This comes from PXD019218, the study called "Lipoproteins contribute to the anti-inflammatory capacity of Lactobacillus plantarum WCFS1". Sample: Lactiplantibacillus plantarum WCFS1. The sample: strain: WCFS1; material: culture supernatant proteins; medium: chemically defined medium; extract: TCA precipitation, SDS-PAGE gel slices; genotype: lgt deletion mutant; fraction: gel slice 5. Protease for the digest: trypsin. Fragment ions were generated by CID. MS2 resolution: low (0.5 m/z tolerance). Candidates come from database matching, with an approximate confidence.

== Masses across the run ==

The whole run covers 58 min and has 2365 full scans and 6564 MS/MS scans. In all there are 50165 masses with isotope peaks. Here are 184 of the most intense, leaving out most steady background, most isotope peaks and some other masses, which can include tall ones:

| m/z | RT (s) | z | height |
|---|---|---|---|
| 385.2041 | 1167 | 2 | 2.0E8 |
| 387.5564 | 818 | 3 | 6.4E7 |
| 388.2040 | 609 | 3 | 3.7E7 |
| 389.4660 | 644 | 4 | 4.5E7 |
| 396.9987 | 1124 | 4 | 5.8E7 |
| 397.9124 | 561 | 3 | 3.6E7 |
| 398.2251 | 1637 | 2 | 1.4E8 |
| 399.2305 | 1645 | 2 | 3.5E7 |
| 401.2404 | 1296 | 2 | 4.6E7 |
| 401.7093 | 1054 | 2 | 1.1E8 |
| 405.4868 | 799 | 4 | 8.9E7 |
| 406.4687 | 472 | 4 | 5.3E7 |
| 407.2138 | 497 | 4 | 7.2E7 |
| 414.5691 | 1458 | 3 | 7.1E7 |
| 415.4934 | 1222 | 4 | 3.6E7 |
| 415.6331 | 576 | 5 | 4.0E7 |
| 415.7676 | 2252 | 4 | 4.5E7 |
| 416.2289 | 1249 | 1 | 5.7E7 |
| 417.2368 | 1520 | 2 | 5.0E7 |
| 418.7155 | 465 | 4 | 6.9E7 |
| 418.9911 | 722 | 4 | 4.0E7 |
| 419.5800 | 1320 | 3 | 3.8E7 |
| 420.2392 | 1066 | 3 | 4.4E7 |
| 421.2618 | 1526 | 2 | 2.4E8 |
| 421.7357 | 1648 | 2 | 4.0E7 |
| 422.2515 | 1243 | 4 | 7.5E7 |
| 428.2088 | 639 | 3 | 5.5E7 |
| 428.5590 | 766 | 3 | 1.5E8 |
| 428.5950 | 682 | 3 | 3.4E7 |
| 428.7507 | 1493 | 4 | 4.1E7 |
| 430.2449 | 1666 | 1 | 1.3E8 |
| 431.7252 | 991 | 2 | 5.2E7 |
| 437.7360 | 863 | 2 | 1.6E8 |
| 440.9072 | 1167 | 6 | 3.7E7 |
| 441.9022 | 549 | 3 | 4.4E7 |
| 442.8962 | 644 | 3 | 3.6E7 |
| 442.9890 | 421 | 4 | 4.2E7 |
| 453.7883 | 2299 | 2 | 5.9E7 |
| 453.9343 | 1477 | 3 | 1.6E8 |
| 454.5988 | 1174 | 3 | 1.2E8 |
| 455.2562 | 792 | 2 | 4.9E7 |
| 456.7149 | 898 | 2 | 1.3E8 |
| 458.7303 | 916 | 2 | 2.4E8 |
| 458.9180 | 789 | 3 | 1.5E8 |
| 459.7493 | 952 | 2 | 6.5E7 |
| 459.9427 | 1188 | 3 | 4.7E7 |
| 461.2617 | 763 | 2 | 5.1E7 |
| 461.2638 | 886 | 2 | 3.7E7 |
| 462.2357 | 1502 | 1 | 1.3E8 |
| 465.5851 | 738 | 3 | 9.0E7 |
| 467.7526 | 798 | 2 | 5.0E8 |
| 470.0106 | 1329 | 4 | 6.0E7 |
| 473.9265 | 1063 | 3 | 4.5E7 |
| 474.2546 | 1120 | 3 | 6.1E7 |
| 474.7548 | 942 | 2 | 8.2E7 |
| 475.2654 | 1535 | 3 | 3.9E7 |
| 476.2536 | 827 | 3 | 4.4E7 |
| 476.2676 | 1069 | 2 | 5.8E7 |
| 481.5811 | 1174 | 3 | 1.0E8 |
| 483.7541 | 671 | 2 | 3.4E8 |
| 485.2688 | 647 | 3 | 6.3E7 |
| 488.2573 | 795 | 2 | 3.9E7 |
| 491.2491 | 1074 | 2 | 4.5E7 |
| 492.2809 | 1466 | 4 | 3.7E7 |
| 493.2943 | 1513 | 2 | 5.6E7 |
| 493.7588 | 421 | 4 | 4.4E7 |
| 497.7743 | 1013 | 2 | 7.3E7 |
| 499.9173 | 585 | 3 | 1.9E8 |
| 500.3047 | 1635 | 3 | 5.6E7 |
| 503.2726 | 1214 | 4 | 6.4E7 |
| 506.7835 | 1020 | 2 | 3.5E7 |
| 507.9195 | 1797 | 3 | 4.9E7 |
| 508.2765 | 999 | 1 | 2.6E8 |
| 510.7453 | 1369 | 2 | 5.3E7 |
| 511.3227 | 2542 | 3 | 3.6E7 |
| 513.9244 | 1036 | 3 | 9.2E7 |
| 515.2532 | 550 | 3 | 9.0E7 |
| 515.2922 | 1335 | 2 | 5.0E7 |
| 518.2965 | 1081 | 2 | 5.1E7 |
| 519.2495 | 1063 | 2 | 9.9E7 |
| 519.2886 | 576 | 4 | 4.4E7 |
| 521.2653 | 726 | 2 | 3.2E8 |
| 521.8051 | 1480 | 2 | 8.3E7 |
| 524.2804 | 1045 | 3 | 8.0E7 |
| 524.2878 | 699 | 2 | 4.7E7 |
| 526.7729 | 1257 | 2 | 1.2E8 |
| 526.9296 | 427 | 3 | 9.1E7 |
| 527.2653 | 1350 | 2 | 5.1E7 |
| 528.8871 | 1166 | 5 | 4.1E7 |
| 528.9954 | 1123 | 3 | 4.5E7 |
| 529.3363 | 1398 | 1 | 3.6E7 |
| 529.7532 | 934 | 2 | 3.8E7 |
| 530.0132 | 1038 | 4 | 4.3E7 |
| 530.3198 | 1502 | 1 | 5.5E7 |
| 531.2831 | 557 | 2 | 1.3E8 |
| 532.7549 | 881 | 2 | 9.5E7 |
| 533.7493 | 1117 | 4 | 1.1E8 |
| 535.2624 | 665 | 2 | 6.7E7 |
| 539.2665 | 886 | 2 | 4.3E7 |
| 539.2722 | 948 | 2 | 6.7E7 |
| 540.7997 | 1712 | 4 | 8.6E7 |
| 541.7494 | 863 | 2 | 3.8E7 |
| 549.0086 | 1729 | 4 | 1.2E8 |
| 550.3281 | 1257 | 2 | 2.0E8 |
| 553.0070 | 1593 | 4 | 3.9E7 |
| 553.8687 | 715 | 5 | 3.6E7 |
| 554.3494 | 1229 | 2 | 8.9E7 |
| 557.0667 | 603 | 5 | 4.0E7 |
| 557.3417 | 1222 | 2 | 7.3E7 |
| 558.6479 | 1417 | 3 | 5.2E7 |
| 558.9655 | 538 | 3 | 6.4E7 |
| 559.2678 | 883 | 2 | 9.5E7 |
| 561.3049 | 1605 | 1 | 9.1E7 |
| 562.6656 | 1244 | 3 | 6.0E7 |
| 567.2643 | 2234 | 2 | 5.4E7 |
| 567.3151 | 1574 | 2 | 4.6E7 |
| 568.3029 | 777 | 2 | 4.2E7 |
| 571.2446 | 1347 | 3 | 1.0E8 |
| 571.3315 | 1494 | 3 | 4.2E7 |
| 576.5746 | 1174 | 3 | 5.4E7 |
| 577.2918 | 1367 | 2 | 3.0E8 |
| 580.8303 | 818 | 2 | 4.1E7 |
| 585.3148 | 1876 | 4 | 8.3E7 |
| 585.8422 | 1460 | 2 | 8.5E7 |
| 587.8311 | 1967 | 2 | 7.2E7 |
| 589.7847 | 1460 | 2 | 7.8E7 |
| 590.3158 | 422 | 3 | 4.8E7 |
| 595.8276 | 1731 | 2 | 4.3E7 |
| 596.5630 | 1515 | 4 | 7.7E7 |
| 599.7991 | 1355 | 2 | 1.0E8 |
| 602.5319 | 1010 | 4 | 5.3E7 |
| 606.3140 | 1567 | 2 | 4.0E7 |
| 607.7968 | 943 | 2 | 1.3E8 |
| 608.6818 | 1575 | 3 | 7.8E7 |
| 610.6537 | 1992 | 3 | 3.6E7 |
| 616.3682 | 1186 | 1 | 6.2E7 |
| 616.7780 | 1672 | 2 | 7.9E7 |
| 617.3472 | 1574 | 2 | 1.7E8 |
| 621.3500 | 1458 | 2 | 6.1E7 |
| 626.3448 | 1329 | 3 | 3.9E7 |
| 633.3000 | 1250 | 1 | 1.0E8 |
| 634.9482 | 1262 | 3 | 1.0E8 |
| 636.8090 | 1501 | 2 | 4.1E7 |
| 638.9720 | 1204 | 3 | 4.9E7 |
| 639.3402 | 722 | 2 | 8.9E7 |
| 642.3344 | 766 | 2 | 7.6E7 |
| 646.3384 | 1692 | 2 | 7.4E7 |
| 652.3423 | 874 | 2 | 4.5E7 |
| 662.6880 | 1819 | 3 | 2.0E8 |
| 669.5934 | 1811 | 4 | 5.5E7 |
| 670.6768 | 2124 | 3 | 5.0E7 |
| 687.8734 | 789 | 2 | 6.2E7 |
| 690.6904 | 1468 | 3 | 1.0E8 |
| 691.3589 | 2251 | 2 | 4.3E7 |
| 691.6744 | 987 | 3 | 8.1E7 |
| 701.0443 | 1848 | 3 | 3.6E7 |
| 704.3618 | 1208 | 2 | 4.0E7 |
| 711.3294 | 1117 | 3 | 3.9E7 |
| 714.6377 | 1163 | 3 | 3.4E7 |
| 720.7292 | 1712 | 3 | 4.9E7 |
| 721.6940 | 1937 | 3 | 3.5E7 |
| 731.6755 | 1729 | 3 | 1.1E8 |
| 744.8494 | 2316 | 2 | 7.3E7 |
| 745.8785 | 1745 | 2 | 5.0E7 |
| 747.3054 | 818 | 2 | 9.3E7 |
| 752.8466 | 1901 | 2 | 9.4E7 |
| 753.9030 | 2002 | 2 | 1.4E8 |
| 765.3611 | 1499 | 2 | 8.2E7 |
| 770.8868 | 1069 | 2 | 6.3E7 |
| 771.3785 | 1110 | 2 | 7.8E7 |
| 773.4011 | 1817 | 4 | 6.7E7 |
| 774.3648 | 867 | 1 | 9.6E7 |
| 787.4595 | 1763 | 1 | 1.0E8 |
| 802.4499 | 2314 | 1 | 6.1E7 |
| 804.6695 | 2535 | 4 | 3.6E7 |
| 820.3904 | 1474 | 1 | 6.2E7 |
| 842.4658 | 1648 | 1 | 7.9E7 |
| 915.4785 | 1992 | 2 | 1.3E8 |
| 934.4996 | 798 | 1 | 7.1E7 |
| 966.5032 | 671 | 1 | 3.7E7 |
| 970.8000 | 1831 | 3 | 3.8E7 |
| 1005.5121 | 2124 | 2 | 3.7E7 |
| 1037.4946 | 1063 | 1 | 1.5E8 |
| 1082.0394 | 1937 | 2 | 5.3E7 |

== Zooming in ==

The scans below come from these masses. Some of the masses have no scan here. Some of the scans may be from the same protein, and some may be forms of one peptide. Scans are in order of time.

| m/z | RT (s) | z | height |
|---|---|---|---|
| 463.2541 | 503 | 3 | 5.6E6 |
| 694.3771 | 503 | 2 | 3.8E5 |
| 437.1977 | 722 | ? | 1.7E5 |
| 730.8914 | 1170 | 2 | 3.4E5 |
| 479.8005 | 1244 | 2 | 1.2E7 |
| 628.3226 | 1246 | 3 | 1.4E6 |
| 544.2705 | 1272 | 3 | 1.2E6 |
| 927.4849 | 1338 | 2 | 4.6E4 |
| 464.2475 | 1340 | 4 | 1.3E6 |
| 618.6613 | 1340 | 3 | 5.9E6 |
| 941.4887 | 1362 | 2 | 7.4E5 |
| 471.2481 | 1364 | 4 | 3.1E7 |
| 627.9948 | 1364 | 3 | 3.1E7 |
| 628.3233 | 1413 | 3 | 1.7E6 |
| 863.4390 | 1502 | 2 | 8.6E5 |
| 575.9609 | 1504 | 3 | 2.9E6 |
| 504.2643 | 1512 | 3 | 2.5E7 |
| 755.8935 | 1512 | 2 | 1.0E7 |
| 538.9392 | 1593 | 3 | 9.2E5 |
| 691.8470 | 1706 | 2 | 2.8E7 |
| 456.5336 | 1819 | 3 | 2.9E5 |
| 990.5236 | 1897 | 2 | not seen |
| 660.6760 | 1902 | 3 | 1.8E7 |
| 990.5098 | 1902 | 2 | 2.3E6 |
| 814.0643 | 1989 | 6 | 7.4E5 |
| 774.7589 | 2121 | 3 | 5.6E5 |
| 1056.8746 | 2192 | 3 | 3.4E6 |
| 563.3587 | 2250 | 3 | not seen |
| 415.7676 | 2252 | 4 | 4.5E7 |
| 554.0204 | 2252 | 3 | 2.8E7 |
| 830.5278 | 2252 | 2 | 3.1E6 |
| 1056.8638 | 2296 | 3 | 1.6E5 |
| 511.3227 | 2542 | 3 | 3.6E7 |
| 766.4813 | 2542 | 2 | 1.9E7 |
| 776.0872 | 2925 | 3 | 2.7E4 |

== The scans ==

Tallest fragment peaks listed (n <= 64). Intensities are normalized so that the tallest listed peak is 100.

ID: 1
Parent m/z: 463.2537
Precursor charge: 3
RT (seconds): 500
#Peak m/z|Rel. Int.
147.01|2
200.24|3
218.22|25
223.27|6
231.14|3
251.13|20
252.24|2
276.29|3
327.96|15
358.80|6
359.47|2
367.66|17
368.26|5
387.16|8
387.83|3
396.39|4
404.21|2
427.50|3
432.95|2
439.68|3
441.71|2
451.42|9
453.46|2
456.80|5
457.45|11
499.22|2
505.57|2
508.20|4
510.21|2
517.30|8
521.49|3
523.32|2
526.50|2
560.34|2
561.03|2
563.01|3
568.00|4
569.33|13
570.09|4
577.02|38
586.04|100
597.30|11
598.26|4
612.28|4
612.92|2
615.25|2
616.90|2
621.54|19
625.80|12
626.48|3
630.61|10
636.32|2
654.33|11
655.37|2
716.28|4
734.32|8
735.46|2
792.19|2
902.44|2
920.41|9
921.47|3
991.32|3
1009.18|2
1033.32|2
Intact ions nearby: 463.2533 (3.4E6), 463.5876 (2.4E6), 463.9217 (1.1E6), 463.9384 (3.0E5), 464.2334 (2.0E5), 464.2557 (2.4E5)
Annotated peaks: 147.01 -> y1, 218.22 -> y2, 510.21 -> y4, 597.30 -> y5, 734.32 -> y6, 367.66 -> y6^2+, 569.33 -> y9^2+, 625.80 -> y10^2+, 251.13 -> b2, 654.33 -> b5, 327.96 -> b5^2+, 396.39 -> b6^2+, 439.68 -> b7^2+, 521.49 -> b8^2+, 586.04 -> b9^2+, 621.54 -> b10^2+, 716.28 -> y6-18, 358.80 -> y6-18^2+, 560.34 -> y9-18^2+, 616.90 -> y10-18^2+, 508.20 -> b4-18, 387.16 -> b6-18^2+, 577.02 -> b9-18^2+, 612.28 -> b10-18^2+, 457.45 -> precursor-18^3+, 598.26 -> y5 iso1, 655.37 -> b5 iso1, 735.46 -> y6 iso1
Top candidate: HLKFKHSYEAK - 99%
From: Lipoprotein (lp_2350, F9UQQ2)

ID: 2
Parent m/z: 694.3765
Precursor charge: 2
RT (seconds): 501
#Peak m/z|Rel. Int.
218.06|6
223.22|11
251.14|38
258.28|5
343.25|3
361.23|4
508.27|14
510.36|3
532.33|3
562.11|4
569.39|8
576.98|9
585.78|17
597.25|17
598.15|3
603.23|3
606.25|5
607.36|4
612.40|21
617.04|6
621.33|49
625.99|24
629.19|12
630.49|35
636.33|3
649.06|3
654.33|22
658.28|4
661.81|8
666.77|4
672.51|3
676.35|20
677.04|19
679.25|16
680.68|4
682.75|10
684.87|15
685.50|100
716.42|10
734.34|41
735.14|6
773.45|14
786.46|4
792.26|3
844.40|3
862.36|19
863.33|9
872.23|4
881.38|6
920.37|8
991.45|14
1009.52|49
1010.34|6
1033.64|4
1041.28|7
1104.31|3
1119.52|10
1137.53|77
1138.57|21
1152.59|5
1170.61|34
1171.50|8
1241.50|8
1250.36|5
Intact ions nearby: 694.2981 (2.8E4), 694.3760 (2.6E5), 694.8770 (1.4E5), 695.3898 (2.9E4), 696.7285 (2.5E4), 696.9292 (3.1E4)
The same neutral mass as scan 1, in a different charge state and at about the same time. Recurring here: that scan's b9^2+, b10^2+, y2, y4, y5, y6, y9^2+ and y10^2+.
Annotated peaks: 218.06 -> y2, 510.36 -> y4, 597.25 -> y5, 734.34 -> y6, 862.36 -> y7, 1009.52 -> y8, 1137.53 -> y9, 569.39 -> y9^2+, 625.99 -> y10^2+, 251.14 -> b2, 654.33 -> b5, 1170.61 -> b9, 585.78 -> b9^2+, 1241.50 -> b10, 621.33 -> b10^2+, 844.40 -> y7-18, 991.45 -> y8-18, 1119.52 -> y9-18, 361.23 -> b3-18, 508.27 -> b4-18, 636.33 -> b5-18, 773.45 -> b6-18, 1152.59 -> b9-18, 223.22 -> a2, 685.50 -> precursor-18^2+, 598.15 -> y5 iso1, 863.33 -> y7 iso1, 1010.34 -> y8 iso1, 1138.57 -> y9 iso1, 1171.50 -> b9 iso1
Top candidate: HLKFKHSYEAK - 99%
From: Lipoprotein (lp_2350, F9UQQ2)

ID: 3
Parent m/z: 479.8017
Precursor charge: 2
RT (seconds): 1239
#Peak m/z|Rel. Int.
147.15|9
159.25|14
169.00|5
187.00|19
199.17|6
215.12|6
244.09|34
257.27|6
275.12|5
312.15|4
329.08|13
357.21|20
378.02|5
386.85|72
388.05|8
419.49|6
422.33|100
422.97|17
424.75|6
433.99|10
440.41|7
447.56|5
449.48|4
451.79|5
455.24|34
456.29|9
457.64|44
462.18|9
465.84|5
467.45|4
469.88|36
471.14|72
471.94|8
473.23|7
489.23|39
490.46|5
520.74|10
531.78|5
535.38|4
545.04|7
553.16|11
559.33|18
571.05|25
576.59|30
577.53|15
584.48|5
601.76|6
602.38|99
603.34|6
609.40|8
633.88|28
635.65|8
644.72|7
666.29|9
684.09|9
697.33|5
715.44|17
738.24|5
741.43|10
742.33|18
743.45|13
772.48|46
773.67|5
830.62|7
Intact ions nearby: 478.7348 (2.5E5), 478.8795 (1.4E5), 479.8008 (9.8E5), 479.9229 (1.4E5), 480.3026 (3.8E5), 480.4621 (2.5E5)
Annotated peaks: 147.15 -> y1, 275.12 -> y2, 489.23 -> y4, 602.38 -> y5, 715.44 -> y6, 772.48 -> y7, 386.85 -> y7^2+, 422.33 -> y8^2+, 187.00 -> b2, 244.09 -> b3, 357.21 -> b4, 169.00 -> b2-18, 553.16 -> b6-18, 666.29 -> b7-18, 329.08 -> a4, 471.14 -> precursor-18^2+, 603.34 -> y5 iso1, 773.67 -> y7 iso1
Top candidate: DAGLITLKK - 99%
From: Lipoprotein (lp_2350, F9UQQ2)

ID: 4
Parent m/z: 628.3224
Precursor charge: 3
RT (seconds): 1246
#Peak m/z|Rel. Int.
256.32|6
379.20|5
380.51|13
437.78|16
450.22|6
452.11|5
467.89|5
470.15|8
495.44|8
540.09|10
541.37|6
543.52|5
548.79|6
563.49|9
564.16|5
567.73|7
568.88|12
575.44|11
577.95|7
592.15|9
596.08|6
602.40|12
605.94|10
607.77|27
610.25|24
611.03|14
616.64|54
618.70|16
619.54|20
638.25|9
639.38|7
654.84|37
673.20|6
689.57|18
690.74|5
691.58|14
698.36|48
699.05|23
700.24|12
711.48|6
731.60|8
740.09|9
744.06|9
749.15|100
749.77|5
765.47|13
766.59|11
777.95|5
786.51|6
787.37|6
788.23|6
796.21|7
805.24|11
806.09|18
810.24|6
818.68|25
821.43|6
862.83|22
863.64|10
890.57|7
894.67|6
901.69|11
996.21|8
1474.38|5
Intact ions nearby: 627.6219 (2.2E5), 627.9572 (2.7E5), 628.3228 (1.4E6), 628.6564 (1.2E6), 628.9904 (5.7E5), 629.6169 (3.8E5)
Annotated peaks: 380.51 -> y6^2+, 437.78 -> y7^2+, 495.44 -> y8^2+, 568.88 -> y9^2+, 654.84 -> y11^2+, 698.36 -> y12^2+, 749.15 -> y13^2+, 805.24 -> y14^2+, 862.83 -> y15^2+, 575.44 -> b6, 894.67 -> b9, 689.57 -> y12-18^2+, 740.09 -> y13-18^2+, 470.15 -> b5-18, 610.25 -> b12-18^2+ or y10-18^2+, 619.54 -> y10^2+ or b12^2+
Top candidate: GTDLTSATFN[Deamidated]DIKTNKR - 75% or GTDLTSATFNDIKTN[Deamidated]KR - 20%
From: Lipoprotein (lp_2350, F9UQQ2)

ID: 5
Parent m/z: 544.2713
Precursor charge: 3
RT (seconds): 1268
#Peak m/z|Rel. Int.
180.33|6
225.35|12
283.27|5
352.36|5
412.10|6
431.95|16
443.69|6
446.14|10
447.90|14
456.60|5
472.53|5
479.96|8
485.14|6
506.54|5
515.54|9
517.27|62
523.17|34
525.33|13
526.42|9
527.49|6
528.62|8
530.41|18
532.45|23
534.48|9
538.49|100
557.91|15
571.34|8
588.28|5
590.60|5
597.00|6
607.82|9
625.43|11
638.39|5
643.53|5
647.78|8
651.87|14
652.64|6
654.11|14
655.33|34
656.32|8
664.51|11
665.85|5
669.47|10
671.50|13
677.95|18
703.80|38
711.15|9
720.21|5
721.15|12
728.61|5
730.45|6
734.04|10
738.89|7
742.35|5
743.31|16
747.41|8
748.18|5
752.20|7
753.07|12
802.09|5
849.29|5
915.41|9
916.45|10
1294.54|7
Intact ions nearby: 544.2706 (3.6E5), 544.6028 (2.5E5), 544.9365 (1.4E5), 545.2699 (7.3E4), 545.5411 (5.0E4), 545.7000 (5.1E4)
Annotated peaks: 655.33 -> y5, 915.41 -> y7, 557.91 -> y9^2+, 703.80 -> y11^2+, 747.41 -> y12^2+, 225.35 -> b2, 517.27 -> b4, 588.28 -> b5, 743.31 -> b12^2+, 638.39 -> y5-17, 479.96 -> b8-18^2+, 734.04 -> b12-18^2+, 528.62 -> b9-18^2+ or b9-17^2+, 538.49 -> precursor-18^3+, 656.32 -> y5 iso1
Top candidate: HSYEAKLM[Oxidation]PTFYK - 99%
From: Lipoprotein (lp_2350, F9UQQ2)

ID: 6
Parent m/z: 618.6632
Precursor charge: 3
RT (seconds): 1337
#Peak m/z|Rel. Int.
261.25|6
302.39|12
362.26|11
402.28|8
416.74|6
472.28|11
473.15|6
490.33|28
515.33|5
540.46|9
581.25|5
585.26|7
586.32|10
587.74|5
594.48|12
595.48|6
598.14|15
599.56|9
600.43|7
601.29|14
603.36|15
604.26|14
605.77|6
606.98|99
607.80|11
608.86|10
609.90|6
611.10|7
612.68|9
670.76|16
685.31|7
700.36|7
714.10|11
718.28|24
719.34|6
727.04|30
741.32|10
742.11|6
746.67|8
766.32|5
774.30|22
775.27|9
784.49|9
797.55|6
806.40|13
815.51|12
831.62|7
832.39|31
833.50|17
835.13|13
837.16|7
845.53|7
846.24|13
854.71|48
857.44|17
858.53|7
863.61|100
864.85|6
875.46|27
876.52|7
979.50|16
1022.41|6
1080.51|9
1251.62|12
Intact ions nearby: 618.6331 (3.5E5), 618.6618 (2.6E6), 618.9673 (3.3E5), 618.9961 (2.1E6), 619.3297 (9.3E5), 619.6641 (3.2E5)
Annotated peaks: 261.25 -> y2, 362.26 -> y3, 603.36 -> y5, 302.39 -> y5^2+, 718.28 -> y6, 832.39 -> y7, 416.74 -> y7^2+, 979.50 -> y8, 1080.51 -> y9, 670.76 -> y12^2+, 727.04 -> y13^2+, 784.49 -> y14^2+, 835.13 -> y15^2+, 863.61 -> y16^2+, 402.28 -> b4, 515.33 -> b5, 774.30 -> b8, 875.46 -> b9, 1022.41 -> b10, 1251.62 -> b12, 797.55 -> b15^2+, 854.71 -> b16^2+, 472.28 -> y4-18, 585.26 -> y5-18, 586.32 -> y5-17, 700.36 -> y6-18, 685.31 -> b7-18, 857.44 -> b9-18, 845.53 -> b16-18^2+, 490.33 -> y4 or y8^2+, 612.68 -> precursor-18^3+, 719.34 -> y6 iso1, 775.27 -> b8 iso1, 833.50 -> y7 iso1, 858.53 -> b9-18 iso1, 876.52 -> b9 iso1
Top candidate: KGTDLTSATFNDIKTNK - 99%
From: Lipoprotein (lp_2350, F9UQQ2)

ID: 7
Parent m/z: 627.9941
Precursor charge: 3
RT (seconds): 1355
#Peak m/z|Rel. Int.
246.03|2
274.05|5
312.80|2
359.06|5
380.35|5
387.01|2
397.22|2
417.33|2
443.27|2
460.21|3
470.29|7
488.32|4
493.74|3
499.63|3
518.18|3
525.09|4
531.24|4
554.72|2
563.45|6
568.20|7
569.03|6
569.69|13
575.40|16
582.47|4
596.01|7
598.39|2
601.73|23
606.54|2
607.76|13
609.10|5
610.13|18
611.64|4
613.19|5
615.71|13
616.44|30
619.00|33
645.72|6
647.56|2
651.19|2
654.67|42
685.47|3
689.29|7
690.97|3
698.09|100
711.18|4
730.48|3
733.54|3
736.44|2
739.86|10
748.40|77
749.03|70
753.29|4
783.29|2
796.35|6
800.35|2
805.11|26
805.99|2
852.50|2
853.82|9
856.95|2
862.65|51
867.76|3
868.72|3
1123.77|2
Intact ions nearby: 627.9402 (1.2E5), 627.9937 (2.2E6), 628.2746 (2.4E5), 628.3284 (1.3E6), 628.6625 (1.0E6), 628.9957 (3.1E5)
Annotated peaks: 417.33 -> y3, 518.18 -> y4, 654.67 -> y11^2+, 698.09 -> y12^2+, 748.40 -> y13^2+, 805.11 -> y14^2+, 862.65 -> y15^2+, 274.05 -> b3, 488.32 -> b5, 733.54 -> b14^2+, 470.29 -> b5-18, 569.69 -> y15-18^3+ or y15-17^3+, 575.40 -> b6 or y15^3+, 610.13 -> y10-18^2+ or b12-18^2+, 619.00 -> y10^2+ or b12^2+, 739.86 -> y13-17^2+ or y13-18^2+
Top candidate: GTDLTSATFNDIKTNKR - 99%
From: Lipoprotein (lp_2350, F9UQQ2)

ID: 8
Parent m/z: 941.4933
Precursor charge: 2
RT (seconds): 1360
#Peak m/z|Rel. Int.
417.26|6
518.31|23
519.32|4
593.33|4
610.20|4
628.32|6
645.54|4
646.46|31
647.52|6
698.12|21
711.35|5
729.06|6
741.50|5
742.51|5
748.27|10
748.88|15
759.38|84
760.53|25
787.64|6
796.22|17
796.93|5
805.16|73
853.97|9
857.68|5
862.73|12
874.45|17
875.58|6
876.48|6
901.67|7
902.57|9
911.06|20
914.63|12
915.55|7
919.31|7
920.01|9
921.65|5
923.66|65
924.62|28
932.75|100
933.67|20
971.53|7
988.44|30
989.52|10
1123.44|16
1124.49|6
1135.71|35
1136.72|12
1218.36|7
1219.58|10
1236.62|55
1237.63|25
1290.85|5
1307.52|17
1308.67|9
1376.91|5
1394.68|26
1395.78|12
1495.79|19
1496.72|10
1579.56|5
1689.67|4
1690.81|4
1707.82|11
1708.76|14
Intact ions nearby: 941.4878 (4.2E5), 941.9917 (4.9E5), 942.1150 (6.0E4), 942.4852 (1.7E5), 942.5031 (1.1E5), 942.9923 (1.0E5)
The same neutral mass as scan 7, in a different charge state and at about the same time. Shared peaks include that scan's y3, y4, y12^2+, y13^2+, y14^2+ and y15^2+.
Annotated peaks: 417.26 -> y3, 518.31 -> y4, 646.46 -> y5, 759.38 -> y6, 874.45 -> y7, 988.44 -> y8, 1135.71 -> y9, 1236.62 -> y10, 1307.52 -> y11, 1394.68 -> y12, 698.12 -> y12^2+, 1495.79 -> y13, 748.88 -> y13^2+, 805.16 -> y14^2+, 862.73 -> y15^2+, 1123.44 -> b11, 1579.56 -> b15, 1707.82 -> b16, 741.50 -> y6-18, 971.53 -> y8-17, 876.48 -> b9-18, 1689.67 -> b16-18, 1219.58 -> b12-17 or y10-17, 932.75 -> precursor-18^2+, 519.32 -> y4 iso1, 647.52 -> y5 iso1, 760.53 -> y6 iso1, 875.58 -> y7 iso1, 989.52 -> y8 iso1, 1124.49 -> b11 iso1, 1136.72 -> y9 iso1, 1237.63 -> y10 iso1, 1308.67 -> y11 iso1, 1395.78 -> y12 iso1, 1496.72 -> y13 iso1, 1708.76 -> b16 iso1
Top candidate: GTDLTSATFNDIKTNKR - 99%
From: Lipoprotein (lp_2350, F9UQQ2)

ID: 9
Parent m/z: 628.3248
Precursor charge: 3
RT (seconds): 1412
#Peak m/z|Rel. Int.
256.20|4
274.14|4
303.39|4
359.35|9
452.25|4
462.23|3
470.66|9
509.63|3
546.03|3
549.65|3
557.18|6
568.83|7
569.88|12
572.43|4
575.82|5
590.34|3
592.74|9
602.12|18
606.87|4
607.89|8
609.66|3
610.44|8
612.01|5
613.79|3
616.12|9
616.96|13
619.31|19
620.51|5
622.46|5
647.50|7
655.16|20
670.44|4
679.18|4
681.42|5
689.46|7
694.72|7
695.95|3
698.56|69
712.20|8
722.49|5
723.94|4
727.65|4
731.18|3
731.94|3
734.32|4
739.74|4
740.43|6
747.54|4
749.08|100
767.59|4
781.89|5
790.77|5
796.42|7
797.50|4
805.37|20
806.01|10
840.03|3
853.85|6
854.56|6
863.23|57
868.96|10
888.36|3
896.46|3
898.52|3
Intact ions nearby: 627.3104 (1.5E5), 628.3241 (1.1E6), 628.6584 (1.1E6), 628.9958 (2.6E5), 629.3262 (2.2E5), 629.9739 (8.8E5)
Relative to scan 8, this peptide measures about 0.98 Da heavier. The peaks in common include that scan's y12^2+, y13^2+, y14^2+ and y15^2+.
Annotated peaks: 647.50 -> y5, 568.83 -> y9^2+, 655.16 -> y11^2+, 698.56 -> y12^2+, 749.08 -> y13^2+, 805.37 -> y14^2+, 863.23 -> y15^2+, 274.14 -> b3
Top candidate: GTDLTSATFNDIKTN[Deamidated]KR - 85% or GTDLTSATFN[Deamidated]DIKTNKR - 10%
From: Lipoprotein (lp_2350, F9UQQ2)

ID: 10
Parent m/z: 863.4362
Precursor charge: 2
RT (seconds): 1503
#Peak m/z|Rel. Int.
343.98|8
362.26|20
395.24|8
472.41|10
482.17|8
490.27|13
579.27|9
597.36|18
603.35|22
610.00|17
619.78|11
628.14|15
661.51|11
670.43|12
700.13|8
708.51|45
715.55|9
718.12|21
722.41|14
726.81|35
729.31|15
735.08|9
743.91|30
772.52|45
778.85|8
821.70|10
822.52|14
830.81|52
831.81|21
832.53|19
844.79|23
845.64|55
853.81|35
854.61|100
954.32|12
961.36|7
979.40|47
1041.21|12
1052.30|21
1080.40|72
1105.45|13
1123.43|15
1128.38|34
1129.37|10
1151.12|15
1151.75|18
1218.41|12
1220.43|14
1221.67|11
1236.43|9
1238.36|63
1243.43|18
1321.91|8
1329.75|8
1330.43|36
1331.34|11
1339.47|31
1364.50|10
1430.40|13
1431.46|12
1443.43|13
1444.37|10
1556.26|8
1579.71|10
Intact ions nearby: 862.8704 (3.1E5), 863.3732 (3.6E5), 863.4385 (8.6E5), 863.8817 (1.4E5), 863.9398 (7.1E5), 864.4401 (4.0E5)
Compared with scan 6, the neutral mass is about 128.11 Da lighter. The peaks in common include scan 6's y3, y5, y6, y7, y8, y9, y12^2+ and y13^2+. Shifted by that mass: that scan's b12 to 1123.43 (b11 here).
Annotated peaks: 362.26 -> y3, 490.27 -> y4, 603.35 -> y5, 718.12 -> y6, 832.53 -> y7, 979.40 -> y8, 1080.40 -> y9, 1238.36 -> y11, 619.78 -> y11^2+, 1339.47 -> y12, 670.43 -> y12^2+, 726.81 -> y13^2+, 1123.43 -> b11, 1236.43 -> b12, 1364.50 -> b13, 1579.71 -> b15, 961.36 -> y8-18, 1220.43 -> y11-18, 628.14 -> b7-18, 729.31 -> b8-18, 1105.45 -> b11-18, 1218.41 -> b12-18, 854.61 -> precursor-18^2+
Top candidate: GTDLTSATFNDIKTNK - 99%
From: Lipoprotein (lp_2350, F9UQQ2)

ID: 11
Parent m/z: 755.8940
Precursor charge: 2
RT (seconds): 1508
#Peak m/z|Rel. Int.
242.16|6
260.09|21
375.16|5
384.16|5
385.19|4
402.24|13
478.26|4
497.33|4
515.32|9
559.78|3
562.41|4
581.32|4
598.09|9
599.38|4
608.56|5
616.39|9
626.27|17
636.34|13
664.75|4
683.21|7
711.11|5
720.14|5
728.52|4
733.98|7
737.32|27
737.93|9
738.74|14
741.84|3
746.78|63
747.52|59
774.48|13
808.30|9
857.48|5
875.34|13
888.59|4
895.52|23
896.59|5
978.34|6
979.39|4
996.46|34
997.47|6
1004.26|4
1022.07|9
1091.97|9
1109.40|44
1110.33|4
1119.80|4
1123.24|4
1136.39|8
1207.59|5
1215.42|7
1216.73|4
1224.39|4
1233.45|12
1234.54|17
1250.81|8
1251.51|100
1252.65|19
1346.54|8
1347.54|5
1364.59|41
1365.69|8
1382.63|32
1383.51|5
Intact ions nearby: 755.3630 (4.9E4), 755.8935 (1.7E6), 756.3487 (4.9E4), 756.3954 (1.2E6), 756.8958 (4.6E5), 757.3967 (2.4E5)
Relative to scan 6, this peptide measures about 343.19 Da lighter. The peaks in common include scan 6's b4, b5, b8, b9 and b12. Moved by the same mass, divided by the ion's charge: scan 6's b15^2+ to 626.27 (b12^2+ here), y5 to 260.09 (y2 here), y6 to 375.16 (y3 here), y8 to 636.34 (y5 here), y9 to 737.32 (y6 here).
Annotated peaks: 260.09 -> y2, 375.16 -> y3, 636.34 -> y5, 737.32 -> y6, 808.30 -> y7, 895.52 -> y8, 996.46 -> y9, 1109.40 -> y10, 1382.63 -> y13, 402.24 -> b4, 515.32 -> b5, 616.39 -> b6, 774.48 -> b8, 875.34 -> b9, 1136.39 -> b11, 1251.51 -> b12, 626.27 -> b12^2+, 1364.59 -> b13, 242.16 -> y2-18, 978.34 -> y9-18, 1207.59 -> y11-17, 384.16 -> b4-18, 497.33 -> b5-18, 598.09 -> b6-18, 599.38 -> b6-17, 857.48 -> b9-18, 1233.45 -> b12-18, 1234.54 -> b12-17, 1346.54 -> b13-18, 746.78 -> precursor-18^2+, 896.59 -> y8 iso1, 997.47 -> y9 iso1, 1110.33 -> y10 iso1, 1252.65 -> b12 iso1, 1383.51 -> y13 iso1
Top candidate: KGTDLTSATFNDIK - 99%
From: Lipoprotein (lp_2350, F9UQQ2)

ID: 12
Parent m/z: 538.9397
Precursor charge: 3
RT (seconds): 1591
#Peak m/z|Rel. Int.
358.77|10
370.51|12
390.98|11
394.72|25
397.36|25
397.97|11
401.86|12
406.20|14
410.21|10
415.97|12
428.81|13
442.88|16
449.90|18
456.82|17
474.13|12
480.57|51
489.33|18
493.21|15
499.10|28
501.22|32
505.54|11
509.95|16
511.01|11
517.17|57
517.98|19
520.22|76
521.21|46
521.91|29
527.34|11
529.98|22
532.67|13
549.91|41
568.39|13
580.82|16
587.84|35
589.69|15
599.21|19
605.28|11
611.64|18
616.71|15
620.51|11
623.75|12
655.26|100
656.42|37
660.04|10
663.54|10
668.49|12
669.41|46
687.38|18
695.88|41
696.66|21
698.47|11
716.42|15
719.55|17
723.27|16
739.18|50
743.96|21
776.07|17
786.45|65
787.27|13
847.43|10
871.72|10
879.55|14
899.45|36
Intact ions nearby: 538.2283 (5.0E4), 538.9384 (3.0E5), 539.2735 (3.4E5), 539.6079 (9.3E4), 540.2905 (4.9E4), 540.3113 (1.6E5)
Against scan 5, the neutral mass is about 15.99 Da lighter. The peaks in common include scan 5's b4 and y5. Shifted by that mass, divided by the ion's charge: scan 5's y7 to 899.45, y9^2+ to 549.91, y11^2+ to 695.88, y12^2+ to 739.18.
Annotated peaks: 655.26 -> y5, 786.45 -> y6, 899.45 -> y7, 549.91 -> y9^2+, 695.88 -> y11^2+, 739.18 -> y12^2+, 517.17 -> b4, 716.42 -> b6, 358.77 -> b6^2+, 480.57 -> b8^2+, 517.98 -> b4 iso1, 656.42 -> y5 iso1, 787.27 -> y6 iso1
Top candidate: HSYEAKLMPTFYK - 99%
From: Lipoprotein (lp_2350, F9UQQ2)

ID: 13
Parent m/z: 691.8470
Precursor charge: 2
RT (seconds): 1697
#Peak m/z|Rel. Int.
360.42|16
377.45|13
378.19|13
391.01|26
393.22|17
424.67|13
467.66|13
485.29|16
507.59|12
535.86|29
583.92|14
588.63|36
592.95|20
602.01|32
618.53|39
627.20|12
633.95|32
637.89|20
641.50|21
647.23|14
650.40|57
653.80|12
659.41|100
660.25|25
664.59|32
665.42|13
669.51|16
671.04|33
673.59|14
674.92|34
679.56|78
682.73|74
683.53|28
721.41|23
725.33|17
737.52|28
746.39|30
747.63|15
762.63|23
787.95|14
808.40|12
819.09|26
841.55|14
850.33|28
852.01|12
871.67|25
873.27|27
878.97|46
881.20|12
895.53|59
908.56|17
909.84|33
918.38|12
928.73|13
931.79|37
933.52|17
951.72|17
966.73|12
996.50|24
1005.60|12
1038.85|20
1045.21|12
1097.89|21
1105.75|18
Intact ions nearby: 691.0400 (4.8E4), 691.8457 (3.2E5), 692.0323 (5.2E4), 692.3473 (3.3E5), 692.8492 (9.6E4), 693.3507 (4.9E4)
Relative to scan 11, this peptide measures about 128.09 Da lighter. The peaks in common include scan 11's y6, y7, y8 and y9.
Annotated peaks: 737.52 -> y6, 808.40 -> y7, 895.53 -> y8, 996.50 -> y9, 682.73 -> precursor-18^2+
Top candidate: GTDLTSATFNDIK - 65% or something else - 35%
From: Lipoprotein (lp_2350, F9UQQ2), if the peptide is right

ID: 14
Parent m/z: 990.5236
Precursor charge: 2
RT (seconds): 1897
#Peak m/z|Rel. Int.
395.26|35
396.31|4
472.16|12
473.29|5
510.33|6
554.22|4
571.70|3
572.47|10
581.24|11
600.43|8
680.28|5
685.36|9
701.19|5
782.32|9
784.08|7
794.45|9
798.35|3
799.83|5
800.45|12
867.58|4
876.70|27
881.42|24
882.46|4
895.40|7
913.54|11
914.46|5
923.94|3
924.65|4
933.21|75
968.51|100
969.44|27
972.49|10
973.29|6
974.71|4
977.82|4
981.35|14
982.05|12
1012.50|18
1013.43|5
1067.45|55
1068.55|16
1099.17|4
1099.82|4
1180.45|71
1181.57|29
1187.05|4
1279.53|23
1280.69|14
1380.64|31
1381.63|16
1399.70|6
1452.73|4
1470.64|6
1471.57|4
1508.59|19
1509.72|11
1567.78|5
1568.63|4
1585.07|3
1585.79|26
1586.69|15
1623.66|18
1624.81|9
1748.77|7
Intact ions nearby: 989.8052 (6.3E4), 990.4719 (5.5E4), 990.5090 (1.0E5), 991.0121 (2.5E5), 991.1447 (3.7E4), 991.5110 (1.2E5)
Annotated peaks: 395.26 -> y3, 510.33 -> y4, 581.24 -> y5, 680.28 -> y6, 794.45 -> y7, 881.42 -> y8, 968.51 -> y9, 1067.45 -> y10, 1180.45 -> y11, 1279.53 -> y12, 1380.64 -> y13, 1508.59 -> y15, 1623.66 -> y16, 876.70 -> y17^2+, 933.21 -> y18^2+, 472.16 -> b4, 600.43 -> b6, 701.19 -> b7, 800.45 -> b8, 913.54 -> b9, 1012.50 -> b10, 1399.70 -> b14, 1470.64 -> b15, 1585.79 -> b16, 1748.77 -> b17, 867.58 -> y17-18^2+, 923.94 -> y18-18^2+, 782.32 -> b8-18, 895.40 -> b9-18, 1452.73 -> b15-18, 1567.78 -> b16-18, 981.35 -> precursor-18^2+, 396.31 -> y3 iso1, 473.29 -> b4 iso1, 882.46 -> y8 iso1, 914.46 -> b9 iso1, 969.44 -> y9 iso1, 1013.43 -> b10 iso1, 1068.55 -> y10 iso1, 1181.57 -> y11 iso1, 1280.69 -> y12 iso1, 1471.57 -> b15 iso1, 1509.72 -> y15 iso1, 1586.69 -> b16 iso1, 1624.81 -> y16 iso1
Top candidate: DLKDGATVLVSSNVADYGR - 90%
From: Lipoprotein (lp_2350, F9UQQ2)

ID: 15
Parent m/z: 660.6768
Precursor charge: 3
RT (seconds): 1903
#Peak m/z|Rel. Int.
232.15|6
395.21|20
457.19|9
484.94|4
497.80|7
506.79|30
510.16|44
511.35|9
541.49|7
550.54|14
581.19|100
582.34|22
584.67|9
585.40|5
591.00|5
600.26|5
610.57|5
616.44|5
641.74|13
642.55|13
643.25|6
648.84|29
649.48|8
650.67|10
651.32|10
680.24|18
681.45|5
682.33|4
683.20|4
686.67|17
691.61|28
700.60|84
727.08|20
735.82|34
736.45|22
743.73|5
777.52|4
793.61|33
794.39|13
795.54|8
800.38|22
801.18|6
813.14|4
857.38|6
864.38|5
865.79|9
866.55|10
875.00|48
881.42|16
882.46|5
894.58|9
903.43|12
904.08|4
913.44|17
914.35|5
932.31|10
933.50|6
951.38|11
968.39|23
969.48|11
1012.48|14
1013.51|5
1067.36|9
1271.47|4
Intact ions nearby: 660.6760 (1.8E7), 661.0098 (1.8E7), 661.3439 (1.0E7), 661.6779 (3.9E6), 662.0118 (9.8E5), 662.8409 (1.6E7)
Same neutral mass as scan 14, at another charge and at about the same time. Recurring here: scan 14's b10, y3, y4, y5, y6, y8, y9 and y10.
Annotated peaks: 232.15 -> y2, 395.21 -> y3, 510.16 -> y4, 581.19 -> y5, 680.24 -> y6, 881.42 -> y8, 968.39 -> y9, 484.94 -> y9^2+, 1067.36 -> y10, 591.00 -> y11^2+, 600.26 -> b6, 800.38 -> b8, 913.44 -> b9, 457.19 -> b9^2+, 1012.48 -> b10, 506.79 -> b10^2+, 550.54 -> b11^2+, 650.67 -> b13^2+, 700.60 -> b14^2+, 735.82 -> b15^2+, 793.61 -> b16^2+, 875.00 -> b17^2+, 903.43 -> b18^2+, 864.38 -> y8-17, 951.38 -> y9-17, 683.20 -> b7-18, 497.80 -> b10-18^2+, 865.79 -> b17-18^2+, 894.58 -> b18-18^2+, 584.67 -> y17^3+ or b12-18^2+, 511.35 -> y4 iso1, 582.34 -> y5 iso1, 882.46 -> y8 iso1, 914.35 -> b9 iso1, 969.48 -> y9 iso1, 1013.51 -> b10 iso1
Top candidate: DLKDGATVLVSSNVADYGR - 99%
From: Lipoprotein (lp_2350, F9UQQ2)

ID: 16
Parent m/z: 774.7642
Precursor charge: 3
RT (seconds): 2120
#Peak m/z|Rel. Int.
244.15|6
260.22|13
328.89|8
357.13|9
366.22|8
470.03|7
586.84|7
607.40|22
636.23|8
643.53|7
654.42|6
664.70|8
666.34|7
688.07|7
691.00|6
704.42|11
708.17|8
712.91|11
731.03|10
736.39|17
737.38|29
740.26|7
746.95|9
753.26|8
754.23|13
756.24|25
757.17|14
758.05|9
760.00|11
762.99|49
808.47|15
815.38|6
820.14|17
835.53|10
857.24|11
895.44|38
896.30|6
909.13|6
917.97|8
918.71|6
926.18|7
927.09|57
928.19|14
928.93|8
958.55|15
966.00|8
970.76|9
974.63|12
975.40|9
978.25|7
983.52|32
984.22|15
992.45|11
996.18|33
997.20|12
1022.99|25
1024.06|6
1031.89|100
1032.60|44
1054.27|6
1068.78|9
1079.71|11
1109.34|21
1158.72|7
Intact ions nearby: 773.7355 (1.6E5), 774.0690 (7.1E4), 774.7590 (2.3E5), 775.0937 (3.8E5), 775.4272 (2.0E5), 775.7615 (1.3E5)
Relative to scan 11, this peptide measures about 811.50 Da heavier. Recurring here: scan 11's y2, y5, y6, y7, y8, y9 and y10. Moved by the same mass, divided by the ion's charge: that scan's b12^2+ to 1031.89 (b20^2+ here).
Annotated peaks: 260.22 -> y2, 636.23 -> y5, 737.38 -> y6, 808.47 -> y7, 895.44 -> y8, 996.18 -> y9, 1109.34 -> y10, 756.24 -> y14^2+, 820.14 -> y15^2+, 927.09 -> y17^2+, 983.52 -> y18^2+, 1068.78 -> y20^2+, 712.91 -> y20^3+, 244.15 -> b3, 357.13 -> b4, 607.40 -> b12^2+, 1031.89 -> b20^2+, 654.42 -> y12-18^2+, 666.34 -> b7-18, 1022.99 -> b20-18^2+, 1079.71 -> b21-18^2+, 917.97 -> b18^2+ or y17-18^2+, 974.63 -> b19^2+ or y18-18^2+, 896.30 -> y8 iso1, 997.20 -> y9 iso1
Top candidate: DAGLITLKKGTDLTSATFNDIK - 99%
From: Lipoprotein (lp_2350, F9UQQ2)

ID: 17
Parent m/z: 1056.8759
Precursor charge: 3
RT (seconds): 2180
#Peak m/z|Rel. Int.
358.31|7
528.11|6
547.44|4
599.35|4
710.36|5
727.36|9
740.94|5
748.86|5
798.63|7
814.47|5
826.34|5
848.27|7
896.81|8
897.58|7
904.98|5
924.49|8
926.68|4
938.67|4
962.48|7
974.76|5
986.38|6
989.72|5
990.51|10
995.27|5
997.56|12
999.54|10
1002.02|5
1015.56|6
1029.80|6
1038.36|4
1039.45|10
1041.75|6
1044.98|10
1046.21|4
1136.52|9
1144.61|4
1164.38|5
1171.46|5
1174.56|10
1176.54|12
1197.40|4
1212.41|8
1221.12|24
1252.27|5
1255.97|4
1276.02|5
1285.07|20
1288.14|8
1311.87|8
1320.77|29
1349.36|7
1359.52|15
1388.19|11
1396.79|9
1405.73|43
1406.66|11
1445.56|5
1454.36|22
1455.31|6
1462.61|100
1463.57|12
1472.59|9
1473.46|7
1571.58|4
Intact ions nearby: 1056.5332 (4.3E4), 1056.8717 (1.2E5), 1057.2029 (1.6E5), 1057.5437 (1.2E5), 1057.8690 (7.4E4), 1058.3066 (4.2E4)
Annotated peaks: 528.11 -> y5, 599.35 -> y6, 727.36 -> y7, 826.34 -> y8, 1174.56 -> y11, 1359.52 -> y13, 1472.59 -> y14, 1454.36 -> y27^2+, 848.27 -> b15^2+, 904.98 -> b16^2+, 997.56 -> b18^2+, 1171.46 -> b21^2+, 1221.12 -> b22^2+, 1285.07 -> b23^2+, 1320.77 -> b24^2+, 1349.36 -> b25^2+, 1462.61 -> b27^2+, 710.36 -> y7-17, 1136.52 -> y22^2+ or b20^2+, 1212.41 -> b22-18^2+ or b22-17^2+, 1396.79 -> b26-18^2+ or y26-18^2+, 1405.73 -> y26^2+ or b26^2+, 1473.46 -> y14 iso1
Top candidate: LM[Oxidation]PTFYKNNEGDAVVINANYAVQAGLNPK isolated at M+1 - 99%
From: Lipoprotein (lp_2350, F9UQQ2)

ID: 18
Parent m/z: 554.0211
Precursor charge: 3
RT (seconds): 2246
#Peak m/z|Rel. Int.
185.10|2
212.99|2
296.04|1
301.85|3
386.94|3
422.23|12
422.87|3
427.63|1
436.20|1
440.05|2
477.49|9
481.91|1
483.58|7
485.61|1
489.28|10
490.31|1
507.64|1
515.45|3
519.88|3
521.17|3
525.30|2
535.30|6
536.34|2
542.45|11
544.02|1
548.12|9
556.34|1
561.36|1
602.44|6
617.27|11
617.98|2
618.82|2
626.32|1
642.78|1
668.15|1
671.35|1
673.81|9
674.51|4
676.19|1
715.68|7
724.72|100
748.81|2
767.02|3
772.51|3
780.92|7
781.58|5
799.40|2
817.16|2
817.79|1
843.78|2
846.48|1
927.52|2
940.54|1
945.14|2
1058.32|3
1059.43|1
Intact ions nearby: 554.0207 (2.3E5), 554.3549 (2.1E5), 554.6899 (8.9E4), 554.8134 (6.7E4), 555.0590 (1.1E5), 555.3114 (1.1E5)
Compared with scan 3, this peptide measures about 701.45 Da heavier. Shared peaks include that scan's y4, y5, y7, y7^2+ and y8^2+.
Annotated peaks: 489.28 -> y4, 602.44 -> y5, 301.85 -> y5^2+, 772.51 -> y7, 386.94 -> y7^2+, 422.23 -> y8^2+, 617.27 -> y11^2+, 673.81 -> y12^2+, 724.72 -> y13^2+, 780.92 -> y14^2+, 477.49 -> y13-18^3+, 185.10 -> a2, 548.12 -> precursor-18^3+, 490.31 -> y4 iso1
Top candidate: VLTLFKDAGLITLKK - 99%
From: Lipoprotein (lp_2350, F9UQQ2)

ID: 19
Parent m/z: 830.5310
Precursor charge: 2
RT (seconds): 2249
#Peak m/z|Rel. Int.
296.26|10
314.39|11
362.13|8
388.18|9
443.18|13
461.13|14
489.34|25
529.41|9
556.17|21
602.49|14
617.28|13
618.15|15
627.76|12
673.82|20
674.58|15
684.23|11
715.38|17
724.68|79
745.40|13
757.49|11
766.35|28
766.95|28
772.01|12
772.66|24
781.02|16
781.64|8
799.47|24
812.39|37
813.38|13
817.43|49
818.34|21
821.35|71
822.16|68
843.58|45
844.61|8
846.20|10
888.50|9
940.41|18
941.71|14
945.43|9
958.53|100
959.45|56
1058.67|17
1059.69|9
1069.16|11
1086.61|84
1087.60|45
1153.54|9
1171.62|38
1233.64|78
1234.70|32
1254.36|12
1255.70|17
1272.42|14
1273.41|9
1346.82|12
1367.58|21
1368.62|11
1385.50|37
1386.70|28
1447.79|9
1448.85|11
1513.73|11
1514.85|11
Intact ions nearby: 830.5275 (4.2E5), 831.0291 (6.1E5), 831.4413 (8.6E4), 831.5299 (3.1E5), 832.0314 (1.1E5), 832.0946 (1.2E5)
The same neutral mass as scan 18, at another charge and at about the same time. Recurring here: that scan's y4, y5, y7, y11^2+, y12^2+, y13^2+ and y14^2+.
Annotated peaks: 388.18 -> y3, 489.34 -> y4, 602.49 -> y5, 715.38 -> y6, 772.66 -> y7, 843.58 -> y8, 958.53 -> y9, 1086.61 -> y10, 1233.64 -> y11, 617.28 -> y11^2+, 1346.82 -> y12, 673.82 -> y12^2+, 1447.79 -> y13, 724.68 -> y13^2+, 781.02 -> y14^2+, 314.39 -> b3, 817.43 -> b7, 888.50 -> b8, 945.43 -> b9, 1058.67 -> b10, 1171.62 -> b11, 1513.73 -> b14, 296.26 -> b3-18, 556.17 -> b5-18, 799.47 -> b7-18, 1153.54 -> b11-18, 1255.70 -> b12-17, 821.35 -> precursor-18^2+, 818.34 -> b7 iso1, 844.61 -> y8 iso1, 959.45 -> y9 iso1, 1059.69 -> b10 iso1, 1087.60 -> y10 iso1, 1234.70 -> y11 iso1, 1514.85 -> b14 iso1
Top candidate: VLTLFKDAGLITLKK - 99%
From: Lipoprotein (lp_2350, F9UQQ2)

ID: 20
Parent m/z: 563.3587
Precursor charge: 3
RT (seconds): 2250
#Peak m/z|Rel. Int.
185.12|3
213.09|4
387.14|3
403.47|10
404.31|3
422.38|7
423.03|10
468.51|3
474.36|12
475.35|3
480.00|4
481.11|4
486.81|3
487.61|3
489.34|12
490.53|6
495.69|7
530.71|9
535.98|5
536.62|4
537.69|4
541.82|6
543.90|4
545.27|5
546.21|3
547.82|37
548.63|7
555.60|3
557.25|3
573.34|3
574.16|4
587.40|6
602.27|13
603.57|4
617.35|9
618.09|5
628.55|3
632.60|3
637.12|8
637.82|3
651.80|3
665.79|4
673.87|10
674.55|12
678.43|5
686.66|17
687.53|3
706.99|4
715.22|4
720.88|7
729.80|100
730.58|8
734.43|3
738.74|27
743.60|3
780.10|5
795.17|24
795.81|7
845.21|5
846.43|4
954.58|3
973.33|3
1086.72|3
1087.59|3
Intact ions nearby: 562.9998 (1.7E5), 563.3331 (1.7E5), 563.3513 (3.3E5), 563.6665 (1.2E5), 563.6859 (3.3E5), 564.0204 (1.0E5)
Against scan 19, this peptide measures about 28.01 Da heavier. The peaks in common include that scan's y4, y11^2+ and y12^2+. Moved by the same mass, divided by the ion's charge: scan 19's b9 to 973.33, y13^2+ to 738.74, y14^2+ to 795.17.
Annotated peaks: 489.34 -> y4, 422.38 -> y8^2+, 617.35 -> y11^2+, 673.87 -> y12^2+, 738.74 -> y13^2+, 795.17 -> y14^2+, 530.71 -> y14^3+, 213.09 -> b2, 423.03 -> b7^2+, 973.33 -> b9, 185.12 -> a2, 602.27 -> y5 or b5, 729.80 -> y13-18^2+ or y13-17^2+
Top candidate: VLT[Formyl]LFKDAGLITLKK - 90%
From: Lipoprotein (lp_2350, F9UQQ2)

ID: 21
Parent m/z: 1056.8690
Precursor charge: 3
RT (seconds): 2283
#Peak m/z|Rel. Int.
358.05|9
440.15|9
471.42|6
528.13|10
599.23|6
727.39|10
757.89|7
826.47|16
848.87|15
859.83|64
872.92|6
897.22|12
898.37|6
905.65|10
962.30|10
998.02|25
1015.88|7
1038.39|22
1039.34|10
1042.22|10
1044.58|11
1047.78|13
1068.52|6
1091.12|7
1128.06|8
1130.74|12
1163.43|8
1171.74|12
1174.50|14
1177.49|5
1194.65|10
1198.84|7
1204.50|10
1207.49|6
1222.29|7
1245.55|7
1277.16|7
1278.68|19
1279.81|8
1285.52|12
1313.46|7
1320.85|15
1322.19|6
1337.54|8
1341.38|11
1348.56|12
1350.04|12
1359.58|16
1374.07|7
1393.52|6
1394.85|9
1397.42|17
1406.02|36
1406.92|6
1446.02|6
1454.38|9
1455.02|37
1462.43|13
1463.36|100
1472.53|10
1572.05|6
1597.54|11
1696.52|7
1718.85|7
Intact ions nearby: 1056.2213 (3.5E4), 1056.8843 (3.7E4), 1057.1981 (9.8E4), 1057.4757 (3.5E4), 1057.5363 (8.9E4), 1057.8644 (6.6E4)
Annotated peaks: 528.13 -> y5, 599.23 -> y6, 727.39 -> y7, 826.47 -> y8, 1174.50 -> y11, 1245.55 -> y12, 1359.58 -> y13, 1472.53 -> y14, 1455.02 -> y27^2+, 1597.54 -> b14, 1696.52 -> b15, 848.87 -> b15^2+, 905.65 -> b16^2+, 962.30 -> b17^2+, 998.02 -> b18^2+, 1171.74 -> b21^2+, 1285.52 -> b23^2+, 1320.85 -> b24^2+, 1350.04 -> b25^2+, 1463.36 -> b27^2+, 358.05 -> y3 or b3, 897.22 -> b7 or y9, 1406.02 -> y26^2+ or b26^2+
Top candidate: LM[Oxidation]PTFYKNN[Deamidated]EGDAVVINANYAVQAGLNPK - 40% or LM[Oxidation]PTFYKN[Deamidated]NEGDAVVINANYAVQAGLNPK - 40% or something else - 20%
From: Lipoprotein (lp_2350, F9UQQ2), if the peptide is right

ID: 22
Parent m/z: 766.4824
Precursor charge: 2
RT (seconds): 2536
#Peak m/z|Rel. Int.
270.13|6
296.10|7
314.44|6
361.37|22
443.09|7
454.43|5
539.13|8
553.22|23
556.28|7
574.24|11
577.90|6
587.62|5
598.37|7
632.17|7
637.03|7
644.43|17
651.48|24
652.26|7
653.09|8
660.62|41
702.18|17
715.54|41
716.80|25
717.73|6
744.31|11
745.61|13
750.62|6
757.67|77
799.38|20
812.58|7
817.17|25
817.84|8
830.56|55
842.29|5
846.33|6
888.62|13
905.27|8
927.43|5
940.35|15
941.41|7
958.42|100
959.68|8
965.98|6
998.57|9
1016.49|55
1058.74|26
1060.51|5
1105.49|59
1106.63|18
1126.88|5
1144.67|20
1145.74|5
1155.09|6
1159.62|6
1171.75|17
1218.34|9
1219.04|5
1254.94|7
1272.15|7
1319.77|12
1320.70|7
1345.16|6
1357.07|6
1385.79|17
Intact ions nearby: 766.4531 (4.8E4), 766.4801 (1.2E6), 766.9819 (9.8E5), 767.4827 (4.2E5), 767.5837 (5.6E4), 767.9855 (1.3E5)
Compared with scan 18, this peptide measures about 128.09 Da lighter. Moved by the same mass, divided by the ion's charge: that scan's y4 to 361.37 (y3 here), y7 to 644.43 (y6 here), y11^2+ to 553.22 (y10^2+ here), y13^2+ to 660.62 (y12^2+ here), y14^2+ to 716.80 (y13^2+ here).
Annotated peaks: 361.37 -> y3, 587.62 -> y5, 644.43 -> y6, 715.54 -> y7, 830.56 -> y8, 958.42 -> y9, 1105.49 -> y10, 553.22 -> y10^2+, 1319.77 -> y12, 660.62 -> y12^2+, 716.80 -> y13^2+, 574.24 -> b5, 702.18 -> b6, 888.62 -> b8, 1058.74 -> b10, 1171.75 -> b11, 1385.79 -> b13, 812.58 -> y8-18, 651.48 -> y12-18^2+, 296.10 -> b3-18, 556.28 -> b5-18, 799.38 -> b7-18, 927.43 -> b9-18, 1254.94 -> b12-18, 757.67 -> precursor-18^2+, 1106.63 -> y10 iso1, 1320.70 -> y12 iso1
Top candidate: VLTLFKDAGLITLK - 99%
From: Lipoprotein (lp_2350, F9UQQ2)

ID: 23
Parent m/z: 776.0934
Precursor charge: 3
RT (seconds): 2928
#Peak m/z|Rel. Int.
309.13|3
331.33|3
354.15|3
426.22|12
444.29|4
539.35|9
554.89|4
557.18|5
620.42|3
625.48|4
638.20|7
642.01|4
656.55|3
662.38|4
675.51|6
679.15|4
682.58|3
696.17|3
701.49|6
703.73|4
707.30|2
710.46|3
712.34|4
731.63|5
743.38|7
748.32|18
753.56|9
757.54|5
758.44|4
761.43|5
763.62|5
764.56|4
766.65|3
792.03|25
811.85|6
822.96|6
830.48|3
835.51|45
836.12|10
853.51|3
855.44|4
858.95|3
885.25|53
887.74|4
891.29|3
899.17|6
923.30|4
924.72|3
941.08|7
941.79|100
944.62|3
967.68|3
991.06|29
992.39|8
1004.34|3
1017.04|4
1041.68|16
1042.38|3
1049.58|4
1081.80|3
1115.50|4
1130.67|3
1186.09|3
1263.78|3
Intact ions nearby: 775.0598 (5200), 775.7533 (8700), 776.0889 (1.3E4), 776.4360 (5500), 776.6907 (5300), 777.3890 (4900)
Annotated peaks: 642.01 -> y11^2+, 748.32 -> y13^2+, 792.03 -> y14^2+, 835.51 -> y15^2+, 885.25 -> y16^2+, 941.79 -> y17^2+, 991.06 -> y18^2+, 1041.68 -> y19^2+, 444.29 -> b5, 557.18 -> b6, 656.55 -> b7, 743.38 -> b8, 830.48 -> b9, 944.62 -> b10, 426.22 -> b5-18, 539.35 -> b6-18
Top candidate: DGATVLVSSNVADYGRVLTLFK isolated at M+1 - 90%
From: Lipoprotein (lp_2350, F9UQQ2)

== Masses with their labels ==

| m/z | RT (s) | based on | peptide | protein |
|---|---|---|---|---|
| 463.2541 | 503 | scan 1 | HLKFKHSYEAK | Lipoprotein (F9UQQ2) |
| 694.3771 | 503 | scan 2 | HLKFKHSYEAK | Lipoprotein (F9UQQ2) |
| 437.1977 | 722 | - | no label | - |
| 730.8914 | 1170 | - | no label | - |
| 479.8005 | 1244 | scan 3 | DAGLITLKK | Lipoprotein (F9UQQ2) |
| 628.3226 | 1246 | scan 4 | GTDLTSATFN[Deamidated]DIKTNKR (site uncertain) | Lipoprotein (F9UQQ2) |
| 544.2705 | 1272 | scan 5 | HSYEAKLM[Oxidation]PTFYK | Lipoprotein (F9UQQ2) |
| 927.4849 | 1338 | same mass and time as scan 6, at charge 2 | KGTDLTSATFNDIKTNK | Lipoprotein (F9UQQ2) |
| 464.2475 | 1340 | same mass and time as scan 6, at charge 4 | KGTDLTSATFNDIKTNK | Lipoprotein (F9UQQ2) |
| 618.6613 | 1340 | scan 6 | KGTDLTSATFNDIKTNK | Lipoprotein (F9UQQ2) |
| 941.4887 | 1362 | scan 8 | GTDLTSATFNDIKTNKR | Lipoprotein (F9UQQ2) |
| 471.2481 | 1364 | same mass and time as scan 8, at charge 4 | GTDLTSATFNDIKTNKR | Lipoprotein (F9UQQ2) |
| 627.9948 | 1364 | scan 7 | GTDLTSATFNDIKTNKR | Lipoprotein (F9UQQ2) |
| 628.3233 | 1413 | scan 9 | GTDLTSATFNDIKTN[Deamidated]KR (site uncertain) | Lipoprotein (F9UQQ2) |
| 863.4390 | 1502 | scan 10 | GTDLTSATFNDIKTNK | Lipoprotein (F9UQQ2) |
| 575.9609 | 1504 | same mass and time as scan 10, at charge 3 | GTDLTSATFNDIKTNK | Lipoprotein (F9UQQ2) |
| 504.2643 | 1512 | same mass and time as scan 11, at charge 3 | KGTDLTSATFNDIK | Lipoprotein (F9UQQ2) |
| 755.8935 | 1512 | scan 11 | KGTDLTSATFNDIK | Lipoprotein (F9UQQ2) |
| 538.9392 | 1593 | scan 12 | HSYEAKLMPTFYK | Lipoprotein (F9UQQ2) |
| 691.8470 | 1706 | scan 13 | GTDLTSATFNDIK (uncertain) | Lipoprotein (F9UQQ2), if the peptide is right |
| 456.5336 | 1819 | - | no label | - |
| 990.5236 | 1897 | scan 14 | DLKDGATVLVSSNVADYGR | Lipoprotein (F9UQQ2) |
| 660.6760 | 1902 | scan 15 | DLKDGATVLVSSNVADYGR | Lipoprotein (F9UQQ2) |
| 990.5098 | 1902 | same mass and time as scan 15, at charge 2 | DLKDGATVLVSSNVADYGR | Lipoprotein (F9UQQ2) |
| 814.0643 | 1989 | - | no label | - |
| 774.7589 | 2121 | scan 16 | DAGLITLKKGTDLTSATFNDIK | Lipoprotein (F9UQQ2) |
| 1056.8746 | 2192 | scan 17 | LM[Oxidation]PTFYKNNEGDAVVINANYAVQAGLNPK isolated at M+1 | Lipoprotein (F9UQQ2) |
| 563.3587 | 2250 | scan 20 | VLT[Formyl]LFKDAGLITLKK | Lipoprotein (F9UQQ2) |
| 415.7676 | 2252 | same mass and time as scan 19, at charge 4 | VLTLFKDAGLITLKK | Lipoprotein (F9UQQ2) |
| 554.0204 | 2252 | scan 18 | VLTLFKDAGLITLKK | Lipoprotein (F9UQQ2) |
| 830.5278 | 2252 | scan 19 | VLTLFKDAGLITLKK | Lipoprotein (F9UQQ2) |
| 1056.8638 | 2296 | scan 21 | LM[Oxidation]PTFYKNN[Deamidated]EGDAVVINANYAVQAGLNPK (only a guess) | Lipoprotein (F9UQQ2), if the peptide is right |
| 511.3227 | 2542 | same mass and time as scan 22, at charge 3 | VLTLFKDAGLITLK | Lipoprotein (F9UQQ2) |
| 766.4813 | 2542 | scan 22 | VLTLFKDAGLITLK | Lipoprotein (F9UQQ2) |
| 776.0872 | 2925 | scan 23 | DGATVLVSSNVADYGRVLTLFK isolated at M+1 | Lipoprotein (F9UQQ2) |

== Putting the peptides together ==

- Scans 1, 2, 3, 4, 5, 6, 7, 8, 9, 10, 11, 12, 14, 15, 16, 17, 18, 19, 20, 22 and 23: 13 peptides of Lipoprotein (lp_2350, F9UQQ2). These scans cover residues 125-215 of its 274 residues. Scans 13 and 21 may belong here too.